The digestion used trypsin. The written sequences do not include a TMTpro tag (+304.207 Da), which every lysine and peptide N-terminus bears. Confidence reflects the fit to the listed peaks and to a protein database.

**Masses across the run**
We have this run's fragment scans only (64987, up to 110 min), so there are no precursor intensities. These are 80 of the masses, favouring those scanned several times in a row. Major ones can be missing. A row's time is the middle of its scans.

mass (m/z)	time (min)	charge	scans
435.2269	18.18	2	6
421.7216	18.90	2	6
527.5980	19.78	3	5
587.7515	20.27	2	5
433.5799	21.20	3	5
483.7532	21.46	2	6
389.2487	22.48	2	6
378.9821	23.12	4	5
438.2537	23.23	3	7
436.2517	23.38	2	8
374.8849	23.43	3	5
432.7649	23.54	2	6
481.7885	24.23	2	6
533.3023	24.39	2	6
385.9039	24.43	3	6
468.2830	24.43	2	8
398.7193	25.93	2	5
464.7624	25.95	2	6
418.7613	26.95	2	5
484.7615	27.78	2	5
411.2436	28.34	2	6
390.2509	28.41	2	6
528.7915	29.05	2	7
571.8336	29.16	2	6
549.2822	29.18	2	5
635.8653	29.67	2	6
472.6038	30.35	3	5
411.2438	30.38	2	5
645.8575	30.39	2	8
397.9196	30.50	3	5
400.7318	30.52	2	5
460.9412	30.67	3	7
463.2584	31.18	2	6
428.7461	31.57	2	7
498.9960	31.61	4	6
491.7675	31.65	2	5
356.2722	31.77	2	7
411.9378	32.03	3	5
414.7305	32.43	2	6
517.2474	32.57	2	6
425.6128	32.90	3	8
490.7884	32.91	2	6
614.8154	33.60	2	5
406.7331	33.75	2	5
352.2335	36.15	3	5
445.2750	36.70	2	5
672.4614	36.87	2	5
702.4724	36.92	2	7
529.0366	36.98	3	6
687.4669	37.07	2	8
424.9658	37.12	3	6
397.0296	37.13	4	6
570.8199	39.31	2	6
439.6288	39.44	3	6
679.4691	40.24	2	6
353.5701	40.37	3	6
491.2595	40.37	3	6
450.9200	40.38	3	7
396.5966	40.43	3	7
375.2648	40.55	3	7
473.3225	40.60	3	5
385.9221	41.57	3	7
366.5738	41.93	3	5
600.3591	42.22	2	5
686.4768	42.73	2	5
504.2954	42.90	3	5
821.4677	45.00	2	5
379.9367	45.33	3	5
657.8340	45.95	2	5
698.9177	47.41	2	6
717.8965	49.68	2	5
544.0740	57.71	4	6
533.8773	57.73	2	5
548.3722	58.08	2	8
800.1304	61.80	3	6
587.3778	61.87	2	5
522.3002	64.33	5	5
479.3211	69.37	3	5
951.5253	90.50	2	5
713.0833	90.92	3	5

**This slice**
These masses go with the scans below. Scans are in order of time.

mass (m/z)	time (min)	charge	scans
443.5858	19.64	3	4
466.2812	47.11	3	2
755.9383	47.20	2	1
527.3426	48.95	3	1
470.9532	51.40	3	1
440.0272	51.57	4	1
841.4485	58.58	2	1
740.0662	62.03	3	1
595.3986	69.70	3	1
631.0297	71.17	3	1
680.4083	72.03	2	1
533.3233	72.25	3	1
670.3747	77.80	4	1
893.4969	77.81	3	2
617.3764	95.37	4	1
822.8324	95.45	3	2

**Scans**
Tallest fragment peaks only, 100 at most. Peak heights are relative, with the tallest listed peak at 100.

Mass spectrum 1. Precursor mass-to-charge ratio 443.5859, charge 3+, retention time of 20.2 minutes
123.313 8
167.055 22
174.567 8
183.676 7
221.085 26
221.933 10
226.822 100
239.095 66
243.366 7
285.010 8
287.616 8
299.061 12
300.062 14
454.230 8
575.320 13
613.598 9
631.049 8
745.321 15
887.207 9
Identified fragments: -
Assignment: none found

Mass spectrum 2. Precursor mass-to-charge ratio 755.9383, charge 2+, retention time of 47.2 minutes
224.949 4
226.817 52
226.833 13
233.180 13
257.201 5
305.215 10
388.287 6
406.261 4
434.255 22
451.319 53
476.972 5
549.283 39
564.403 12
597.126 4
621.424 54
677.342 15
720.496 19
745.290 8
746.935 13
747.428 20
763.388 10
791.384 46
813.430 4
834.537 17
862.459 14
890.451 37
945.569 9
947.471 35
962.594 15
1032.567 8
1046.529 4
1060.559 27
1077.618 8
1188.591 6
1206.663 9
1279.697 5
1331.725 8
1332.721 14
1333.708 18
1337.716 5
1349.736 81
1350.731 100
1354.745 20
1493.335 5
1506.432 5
Identified fragments:
m/z 451.319: y1
m/z 564.403: y2
m/z 621.424: y3
m/z 720.496: y4
m/z 834.537: y5
m/z 962.594: y6
m/z 1077.618: y7
m/z 434.255: b1
m/z 549.283: b2
m/z 677.342: b3
m/z 791.384: b4
m/z 890.451: b5
m/z 947.471: b6
m/z 1060.559: b7
m/z 945.569: y6-NH3
m/z 406.261: a1
m/z 763.388: a4
m/z 862.459: a5
m/z 1032.567: a7
m/z 746.935: precursor-H2O^2
m/z 747.428: precursor-NH3^2
m/z 305.215: cleaved tag
Assignment: EDQNVGIK
Est. probability: 0.99

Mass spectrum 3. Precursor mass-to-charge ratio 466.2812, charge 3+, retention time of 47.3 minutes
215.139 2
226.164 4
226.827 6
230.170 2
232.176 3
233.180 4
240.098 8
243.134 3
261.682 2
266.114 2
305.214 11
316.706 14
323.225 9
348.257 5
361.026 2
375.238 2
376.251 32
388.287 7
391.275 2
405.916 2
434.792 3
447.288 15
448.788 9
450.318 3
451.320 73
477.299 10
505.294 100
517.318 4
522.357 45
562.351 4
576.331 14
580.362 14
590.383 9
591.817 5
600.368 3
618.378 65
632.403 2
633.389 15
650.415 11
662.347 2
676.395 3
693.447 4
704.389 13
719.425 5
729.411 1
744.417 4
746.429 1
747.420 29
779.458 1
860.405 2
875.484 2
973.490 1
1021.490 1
Identified fragments:
m/z 451.320: y1
m/z 226.164: y1^2
m/z 522.357: y2
m/z 261.682: y2^2
m/z 650.415: y3
m/z 779.458: y4
m/z 376.251: b1
m/z 505.294: b2
m/z 618.378: b3
m/z 747.420: b4
m/z 875.484: b5
m/z 632.403: y3-H2O
m/z 633.389: y3-NH3
m/z 600.368: b3-H2O
m/z 729.411: b4-H2O
m/z 348.257: a1
m/z 477.299: a2
m/z 590.383: a3
m/z 719.425: a4
m/z 215.139: internal-EL-CO
m/z 243.134: internal-EL
m/z 305.214: cleaved tag
Assignment: AELEQAK
Est. probability: 0.95

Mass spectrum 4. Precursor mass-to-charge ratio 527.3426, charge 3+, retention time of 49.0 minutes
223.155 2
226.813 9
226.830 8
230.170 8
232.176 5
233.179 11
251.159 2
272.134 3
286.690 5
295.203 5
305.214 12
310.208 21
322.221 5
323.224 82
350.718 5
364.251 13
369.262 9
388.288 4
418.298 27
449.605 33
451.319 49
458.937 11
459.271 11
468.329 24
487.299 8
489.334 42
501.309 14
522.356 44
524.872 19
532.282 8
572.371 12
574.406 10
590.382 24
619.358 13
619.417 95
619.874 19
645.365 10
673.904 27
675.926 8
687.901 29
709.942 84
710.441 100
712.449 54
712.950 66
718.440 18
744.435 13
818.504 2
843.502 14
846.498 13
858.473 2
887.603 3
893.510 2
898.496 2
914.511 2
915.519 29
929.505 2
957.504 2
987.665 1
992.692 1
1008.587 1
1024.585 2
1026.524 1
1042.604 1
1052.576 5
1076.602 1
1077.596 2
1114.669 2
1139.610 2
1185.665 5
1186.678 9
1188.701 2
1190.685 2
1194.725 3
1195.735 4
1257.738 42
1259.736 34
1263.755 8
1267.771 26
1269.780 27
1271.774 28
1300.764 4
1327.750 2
Identified fragments:
m/z 532.282: y5
m/z 645.365: y6
m/z 744.435: y7
m/z 843.502: y8
m/z 369.262: b1^2
m/z 468.329: b3^2
m/z 524.872: b4^2
m/z 574.406: b5^2
m/z 272.134: y2-NH3
m/z 305.214: cleaved tag
Assignment: KVVIVSGNR
Est. probability: 0.90

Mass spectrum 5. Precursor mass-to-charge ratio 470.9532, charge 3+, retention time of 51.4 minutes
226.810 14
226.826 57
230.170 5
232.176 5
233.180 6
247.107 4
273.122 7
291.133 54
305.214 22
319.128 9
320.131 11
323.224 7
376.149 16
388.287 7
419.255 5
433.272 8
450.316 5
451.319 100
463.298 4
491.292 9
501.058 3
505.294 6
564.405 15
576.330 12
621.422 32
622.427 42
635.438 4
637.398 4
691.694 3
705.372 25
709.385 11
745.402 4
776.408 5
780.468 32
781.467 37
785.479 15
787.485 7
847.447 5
Identified fragments:
m/z 451.319: y1
m/z 564.405: y2
m/z 635.438: y3
m/z 505.294: b2
m/z 576.330: b3
m/z 705.372: b4
m/z 776.408: b5
m/z 847.447: b6
m/z 305.214: cleaved tag
Assignment: EAAEAALK
Est. probability: 0.99

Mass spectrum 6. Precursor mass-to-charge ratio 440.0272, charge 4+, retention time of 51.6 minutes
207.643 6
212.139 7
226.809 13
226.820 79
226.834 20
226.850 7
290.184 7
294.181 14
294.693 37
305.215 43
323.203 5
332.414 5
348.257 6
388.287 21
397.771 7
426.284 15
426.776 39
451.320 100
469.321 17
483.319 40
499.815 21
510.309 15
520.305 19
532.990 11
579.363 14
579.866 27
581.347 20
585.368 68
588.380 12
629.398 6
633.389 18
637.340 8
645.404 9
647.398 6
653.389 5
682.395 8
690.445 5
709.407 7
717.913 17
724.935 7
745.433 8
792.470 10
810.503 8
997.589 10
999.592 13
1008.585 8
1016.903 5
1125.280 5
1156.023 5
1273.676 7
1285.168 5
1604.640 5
Identified fragments:
m/z 451.320: y1
m/z 588.380: y2
m/z 294.693: y2^2
m/z 645.404: y3
m/z 323.203: y3^2
m/z 792.470: y4
m/z 426.776: b2^2
m/z 483.319: b3^2
m/z 585.368: b5^2
m/z 305.215: cleaved tag
Assignment: DKIFGHK
Est. probability: 0.99

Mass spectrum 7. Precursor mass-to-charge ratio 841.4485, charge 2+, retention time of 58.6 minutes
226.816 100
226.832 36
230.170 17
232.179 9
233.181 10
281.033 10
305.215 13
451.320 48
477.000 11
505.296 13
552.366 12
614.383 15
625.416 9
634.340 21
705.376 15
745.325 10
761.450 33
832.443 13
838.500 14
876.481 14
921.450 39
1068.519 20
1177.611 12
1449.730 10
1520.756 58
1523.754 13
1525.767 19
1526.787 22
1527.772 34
Identified fragments:
m/z 451.320: y1
m/z 614.383: y2
m/z 761.450: y3
m/z 876.481: y4
m/z 1177.611: y7
m/z 505.296: b2
m/z 634.340: b3
m/z 705.376: b4
m/z 921.450: b6
m/z 1068.519: b7
m/z 832.443: precursor-H2O^2
m/z 305.215: cleaved tag
Assignment: AEEATDFYK
Est. probability: 0.99

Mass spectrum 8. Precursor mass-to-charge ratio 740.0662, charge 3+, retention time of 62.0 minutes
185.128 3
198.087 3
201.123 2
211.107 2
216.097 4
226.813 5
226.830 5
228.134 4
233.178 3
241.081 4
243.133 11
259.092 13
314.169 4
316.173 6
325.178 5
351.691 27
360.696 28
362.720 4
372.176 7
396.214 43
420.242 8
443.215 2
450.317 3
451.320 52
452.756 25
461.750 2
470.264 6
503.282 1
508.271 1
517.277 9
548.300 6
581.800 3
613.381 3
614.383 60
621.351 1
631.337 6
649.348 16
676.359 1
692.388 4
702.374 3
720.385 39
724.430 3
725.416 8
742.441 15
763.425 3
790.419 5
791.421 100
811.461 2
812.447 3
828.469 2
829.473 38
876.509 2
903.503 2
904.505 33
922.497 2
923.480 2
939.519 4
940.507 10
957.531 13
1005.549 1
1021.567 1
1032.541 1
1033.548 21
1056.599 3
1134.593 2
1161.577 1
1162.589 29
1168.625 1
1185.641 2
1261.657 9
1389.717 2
Identified fragments:
m/z 451.320: y1
m/z 614.383: y2
m/z 742.441: y3
m/z 829.473: y4
m/z 957.531: y5
m/z 1056.599: y6
m/z 1185.641: y7
m/z 420.242: b1
m/z 548.300: b2
m/z 649.348: b3
m/z 720.385: b4
m/z 791.421: b5
m/z 904.505: b6
m/z 1033.548: b7
m/z 1162.589: b8
m/z 1261.657: b9
m/z 1389.717: b10
m/z 724.430: y3-H2O
m/z 725.416: y3-NH3
m/z 811.461: y4-H2O
m/z 812.447: y4-NH3
m/z 939.519: y5-H2O
m/z 940.507: y5-NH3
m/z 470.264: y5-H2O^2
m/z 1168.625: y7-NH3
m/z 631.337: b3-H2O
m/z 702.374: b4-H2O
m/z 621.351: a3
m/z 692.388: a4
m/z 763.425: a5
m/z 876.509: a6
m/z 1005.549: a7
m/z 1134.593: a8
m/z 185.128: internal-AL
m/z 198.087: internal-QS-H2O
m/z 216.097: internal-QS
m/z 228.134: internal-VQ
m/z 241.081: internal-EE-H2O
m/z 243.133: internal-LE
m/z 259.092: internal-EE
m/z 314.169: internal-ALE
m/z 372.176: internal-LEE
m/z 443.215: internal-ALEE
Assignment: DQTAALEEVQSQYK
Est. probability: 0.99

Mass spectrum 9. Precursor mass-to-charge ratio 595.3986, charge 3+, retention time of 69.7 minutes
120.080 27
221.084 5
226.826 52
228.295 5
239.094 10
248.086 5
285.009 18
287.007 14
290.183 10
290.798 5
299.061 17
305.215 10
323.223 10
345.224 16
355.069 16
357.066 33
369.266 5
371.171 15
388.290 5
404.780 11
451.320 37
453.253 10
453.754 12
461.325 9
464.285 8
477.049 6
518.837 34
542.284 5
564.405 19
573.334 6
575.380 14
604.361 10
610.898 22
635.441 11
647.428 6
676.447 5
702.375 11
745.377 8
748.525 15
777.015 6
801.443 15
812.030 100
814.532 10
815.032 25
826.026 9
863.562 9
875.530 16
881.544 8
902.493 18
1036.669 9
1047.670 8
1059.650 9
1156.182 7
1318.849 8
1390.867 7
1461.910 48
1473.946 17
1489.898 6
Identified fragments:
m/z 451.320: y1
m/z 564.405: y2
m/z 635.441: y3
m/z 748.525: y4
m/z 863.562: y5
m/z 1047.670: y7
m/z 369.266: b1^2
m/z 404.780: b2^2
m/z 461.325: b3^2
m/z 1036.669: b4
m/z 518.837: b4^2
m/z 575.380: b5^2
m/z 610.898: b6^2
m/z 305.215: cleaved tag
Assignment: KALDLALK
Est. probability: 0.99

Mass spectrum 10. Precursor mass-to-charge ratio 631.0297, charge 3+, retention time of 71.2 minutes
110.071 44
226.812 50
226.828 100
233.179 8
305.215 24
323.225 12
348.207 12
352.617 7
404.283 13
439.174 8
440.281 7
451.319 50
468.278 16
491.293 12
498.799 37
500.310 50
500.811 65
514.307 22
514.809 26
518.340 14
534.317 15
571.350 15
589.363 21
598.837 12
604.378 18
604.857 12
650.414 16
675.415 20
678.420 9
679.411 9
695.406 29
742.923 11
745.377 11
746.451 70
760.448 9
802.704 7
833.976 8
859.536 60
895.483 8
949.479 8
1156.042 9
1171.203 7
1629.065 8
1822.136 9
Identified fragments:
m/z 451.319: y1
m/z 695.406: y3
m/z 348.207: y3^2
m/z 895.483: y5
m/z 491.293: b1
m/z 604.378: b2
m/z 675.415: b3
m/z 746.451: b4
m/z 859.536: b5
m/z 498.799: b6^2
m/z 534.317: b7^2
m/z 598.837: b8^2
m/z 760.448: y4-CH4SO
m/z 110.071: imm H
m/z 305.215: cleaved tag
Assignment: WLAAIHAEPM[Oxidation]K
Est. probability: 0.99

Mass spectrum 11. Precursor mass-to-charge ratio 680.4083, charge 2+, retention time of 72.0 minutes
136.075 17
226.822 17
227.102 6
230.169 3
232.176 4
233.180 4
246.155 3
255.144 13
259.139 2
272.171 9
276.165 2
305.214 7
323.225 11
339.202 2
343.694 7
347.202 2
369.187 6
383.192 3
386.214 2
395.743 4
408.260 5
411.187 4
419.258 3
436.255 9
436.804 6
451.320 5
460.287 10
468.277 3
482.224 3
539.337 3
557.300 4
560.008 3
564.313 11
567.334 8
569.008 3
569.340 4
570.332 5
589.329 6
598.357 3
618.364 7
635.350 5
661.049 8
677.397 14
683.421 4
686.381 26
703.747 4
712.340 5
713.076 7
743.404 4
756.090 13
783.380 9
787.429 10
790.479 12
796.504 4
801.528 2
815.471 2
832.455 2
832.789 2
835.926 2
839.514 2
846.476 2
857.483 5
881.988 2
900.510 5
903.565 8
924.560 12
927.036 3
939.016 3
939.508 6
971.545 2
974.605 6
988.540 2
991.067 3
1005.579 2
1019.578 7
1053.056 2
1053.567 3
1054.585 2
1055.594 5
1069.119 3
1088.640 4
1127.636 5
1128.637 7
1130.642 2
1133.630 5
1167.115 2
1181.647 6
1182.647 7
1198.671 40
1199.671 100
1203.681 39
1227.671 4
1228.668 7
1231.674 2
Identified fragments:
m/z 272.171: y2
m/z 386.214: y3
m/z 570.332: y5
m/z 683.421: y6
m/z 796.504: y7
m/z 924.560: y8
m/z 436.255: b1
m/z 564.313: b2
m/z 677.397: b3
m/z 790.479: b4
m/z 903.565: b5
m/z 974.605: b6
m/z 1088.640: b7
m/z 255.144: y2-NH3
m/z 369.187: y3-NH3
m/z 408.260: a1
m/z 305.214: cleaved tag
Assignment: MQILLANPR
Est. probability: 0.99

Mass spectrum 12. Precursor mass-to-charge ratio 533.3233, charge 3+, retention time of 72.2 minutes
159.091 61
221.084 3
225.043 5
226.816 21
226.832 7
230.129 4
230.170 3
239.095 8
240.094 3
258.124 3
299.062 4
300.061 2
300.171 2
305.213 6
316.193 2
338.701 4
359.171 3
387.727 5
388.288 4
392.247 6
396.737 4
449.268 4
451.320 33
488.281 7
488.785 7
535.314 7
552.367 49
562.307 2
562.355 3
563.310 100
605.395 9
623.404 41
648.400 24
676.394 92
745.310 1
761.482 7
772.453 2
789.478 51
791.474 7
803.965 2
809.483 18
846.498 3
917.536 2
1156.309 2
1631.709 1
Identified fragments:
m/z 451.320: y1
m/z 552.367: y2
m/z 623.404: y3
m/z 809.483: y4
m/z 392.247: b1
m/z 449.268: b2
m/z 563.310: b3
m/z 676.394: b4
m/z 789.478: b5
m/z 605.395: y3-H2O
m/z 791.474: y4-H2O
m/z 772.453: b5-NH3
m/z 535.314: a3
m/z 648.400: a4
m/z 761.482: a5
m/z 230.129: internal-WA-CO
m/z 258.124: internal-WA
m/z 300.171: internal-LW
m/z 359.171: internal-WAT
m/z 159.091: imm W
m/z 305.213: cleaved tag
Assignment: SGNLLWATK
Est. probability: 0.99

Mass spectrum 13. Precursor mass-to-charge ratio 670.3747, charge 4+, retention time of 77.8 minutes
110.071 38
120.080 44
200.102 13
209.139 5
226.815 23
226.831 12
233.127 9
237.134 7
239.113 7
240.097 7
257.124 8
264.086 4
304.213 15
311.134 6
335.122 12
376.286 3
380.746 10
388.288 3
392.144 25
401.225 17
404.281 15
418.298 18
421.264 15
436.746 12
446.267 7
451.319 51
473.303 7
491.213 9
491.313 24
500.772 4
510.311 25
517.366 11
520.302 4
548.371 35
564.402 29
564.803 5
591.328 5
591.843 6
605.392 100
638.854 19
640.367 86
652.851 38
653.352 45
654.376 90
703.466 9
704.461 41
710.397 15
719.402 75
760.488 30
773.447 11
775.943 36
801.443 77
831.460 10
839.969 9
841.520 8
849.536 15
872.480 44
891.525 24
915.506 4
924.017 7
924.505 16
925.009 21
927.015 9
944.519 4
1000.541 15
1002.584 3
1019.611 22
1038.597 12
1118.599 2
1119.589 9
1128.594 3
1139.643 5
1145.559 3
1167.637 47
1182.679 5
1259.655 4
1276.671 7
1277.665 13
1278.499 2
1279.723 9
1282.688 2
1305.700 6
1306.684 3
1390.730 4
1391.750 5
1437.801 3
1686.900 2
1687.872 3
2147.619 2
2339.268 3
Identified fragments:
m/z 304.213: y2^2
m/z 1019.611: y6
m/z 510.311: y6^2
m/z 1182.679: y7
m/z 591.843: y7^2
m/z 1279.723: y8
m/z 640.367: y8^2
m/z 1437.801: y10
m/z 719.402: y10^2
m/z 775.943: y11^2
m/z 839.969: y12^2
m/z 404.281: b1
m/z 491.313: b2
m/z 654.376: b3
m/z 801.443: b4
m/z 872.480: b5
m/z 1000.541: b6
m/z 1128.594: b7
m/z 1002.584: y6-NH3
m/z 710.397: y10-H2O^2
m/z 831.460: y12-NH3^2
m/z 473.303: b2-H2O
m/z 376.286: a1
m/z 773.447: a4
m/z 200.102: internal-AQ
m/z 257.124: internal-QQ
m/z 120.080: imm F
Assignment: VSYFAQQLGTPYPISDKR
Est. probability: 0.99
Likely co-fragmented peptide: IVSVGMFEHVGPK, 3+, precursor 670.06. Ions: y1 451.319, b2 517.366, y2 548.371, y3 605.392, b4 703.466, y4 704.461, b5 760.488, y5 841.520, b6 891.525, b7 1038.597, b8 1167.637

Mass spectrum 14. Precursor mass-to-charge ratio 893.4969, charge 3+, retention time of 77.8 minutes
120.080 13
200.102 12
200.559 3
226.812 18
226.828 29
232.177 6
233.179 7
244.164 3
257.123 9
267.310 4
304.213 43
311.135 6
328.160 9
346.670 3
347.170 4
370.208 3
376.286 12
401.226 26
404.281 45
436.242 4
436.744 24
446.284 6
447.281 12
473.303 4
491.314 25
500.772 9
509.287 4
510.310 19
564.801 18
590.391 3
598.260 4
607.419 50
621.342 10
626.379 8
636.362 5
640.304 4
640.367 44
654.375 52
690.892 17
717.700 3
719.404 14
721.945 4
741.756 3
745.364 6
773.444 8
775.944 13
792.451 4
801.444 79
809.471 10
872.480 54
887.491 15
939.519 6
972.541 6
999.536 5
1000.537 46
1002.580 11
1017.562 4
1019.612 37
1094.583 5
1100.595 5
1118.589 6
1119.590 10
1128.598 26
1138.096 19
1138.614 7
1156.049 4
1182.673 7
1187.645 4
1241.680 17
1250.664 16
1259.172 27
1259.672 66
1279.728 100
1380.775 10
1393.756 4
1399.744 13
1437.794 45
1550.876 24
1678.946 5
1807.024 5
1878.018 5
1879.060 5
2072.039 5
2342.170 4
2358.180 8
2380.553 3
The same neutral mass as scan 13, at another charge and at about the same time. Shared peaks include that scan's y6, y6^2, y7, y8, y8^2, y10, y10^2 and y11^2.
Identified fragments:
m/z 607.419: y2
m/z 304.213: y2^2
m/z 809.471: y4
m/z 1019.612: y6
m/z 510.310: y6^2
m/z 1182.673: y7
m/z 1279.728: y8
m/z 640.367: y8^2
m/z 1380.775: y9
m/z 690.892: y9^2
m/z 1437.794: y10
m/z 719.404: y10^2
m/z 1550.876: y11
m/z 775.944: y11^2
m/z 1678.946: y12
m/z 1878.018: y14
m/z 939.519: y14^2
m/z 1094.583: y16^2
m/z 1138.096: y17^2
m/z 404.281: b1
m/z 491.314: b2
m/z 654.375: b3
m/z 801.444: b4
m/z 872.480: b5
m/z 1000.537: b6
m/z 1128.598: b7
m/z 1241.680: b8
m/z 1399.744: b10
m/z 2072.039: b16
m/z 590.391: y2-NH3
m/z 792.451: y4-NH3
m/z 1002.580: y6-NH3
m/z 473.303: b2-H2O
m/z 636.362: b3-H2O
m/z 376.286: a1
m/z 626.379: a3
m/z 773.444: a4
m/z 972.541: a6
m/z 1100.595: a7
m/z 887.491: precursor-H2O^3
m/z 200.102: internal-AQ
m/z 257.123: internal-QQ
m/z 328.160: internal-AQQ
m/z 347.170: internal-FAQ
m/z 370.208: internal-QQL
m/z 120.080: imm F
Assignment: VSYFAQQLGTPYPISDKR
Est. probability: 0.99

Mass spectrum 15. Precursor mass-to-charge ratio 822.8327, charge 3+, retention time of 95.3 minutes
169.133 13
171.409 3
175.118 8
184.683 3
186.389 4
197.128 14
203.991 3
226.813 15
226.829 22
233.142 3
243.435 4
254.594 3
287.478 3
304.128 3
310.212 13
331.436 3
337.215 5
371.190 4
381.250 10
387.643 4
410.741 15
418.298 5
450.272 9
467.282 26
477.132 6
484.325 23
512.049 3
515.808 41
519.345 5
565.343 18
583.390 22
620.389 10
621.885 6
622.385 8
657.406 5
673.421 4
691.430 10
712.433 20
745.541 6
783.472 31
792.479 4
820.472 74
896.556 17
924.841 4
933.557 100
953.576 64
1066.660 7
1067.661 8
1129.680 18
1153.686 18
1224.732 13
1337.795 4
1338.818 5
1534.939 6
Identified fragments:
m/z 175.118: y1
m/z 484.325: y4
m/z 583.390: y5
m/z 712.433: y6
m/z 783.472: y7
m/z 896.556: y8
m/z 953.576: y9
m/z 1066.660: y10
m/z 1153.686: y11
m/z 1224.732: y12
m/z 418.298: b1
m/z 519.345: b2
m/z 620.389: b3
m/z 691.430: b4
m/z 820.472: b5
m/z 933.557: b6
m/z 1129.680: b8
m/z 673.421: b4-H2O
m/z 792.479: a5
m/z 169.133: internal-PV-CO
m/z 197.128: internal-PV
m/z 310.212: internal-LPV
m/z 371.190: internal-GIAE
m/z 381.250: internal-PVIA
m/z 1067.661: y10+i
Assignment: LTTAELPVIASLGIAEVPVIR
Est. probability: 0.99

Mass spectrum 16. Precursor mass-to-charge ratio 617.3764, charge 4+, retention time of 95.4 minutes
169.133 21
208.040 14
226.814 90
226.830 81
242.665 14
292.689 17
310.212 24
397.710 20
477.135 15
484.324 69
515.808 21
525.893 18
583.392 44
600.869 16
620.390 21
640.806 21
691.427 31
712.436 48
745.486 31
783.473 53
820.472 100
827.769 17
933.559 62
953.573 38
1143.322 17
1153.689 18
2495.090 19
Same neutral mass as scan 15, at another charge and at about the same time. Recurring here: that scan's b5, b6, y4, y5, y6, y7, y9 and y11.
Identified fragments:
m/z 484.324: y4
m/z 242.665: y4^2
m/z 583.392: y5
m/z 712.436: y6
m/z 783.473: y7
m/z 953.573: y9
m/z 1153.689: y11
m/z 620.390: b3
m/z 691.427: b4
m/z 820.472: b5
m/z 933.559: b6
m/z 310.212: internal-LPV
Assignment: LTTAELPVIASLGIAEVPVIR
Est. probability: 0.99

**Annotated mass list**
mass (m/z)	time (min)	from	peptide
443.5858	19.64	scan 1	unassigned
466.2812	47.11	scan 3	AELEQAK
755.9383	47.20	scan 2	EDQNVGIK
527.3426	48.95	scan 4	KVVIVSGNR
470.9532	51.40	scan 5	EAAEAALK
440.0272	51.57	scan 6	DKIFGHK
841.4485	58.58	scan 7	AEEATDFYK
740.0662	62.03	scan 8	DQTAALEEVQSQYK
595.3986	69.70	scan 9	KALDLALK
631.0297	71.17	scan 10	WLAAIHAEPM[Oxidation]K
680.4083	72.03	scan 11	MQILLANPR
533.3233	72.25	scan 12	SGNLLWATK
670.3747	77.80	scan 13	VSYFAQQLGTPYPISDKR
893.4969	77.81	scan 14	VSYFAQQLGTPYPISDKR
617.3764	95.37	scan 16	LTTAELPVIASLGIAEVPVIR
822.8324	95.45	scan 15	LTTAELPVIASLGIAEVPVIR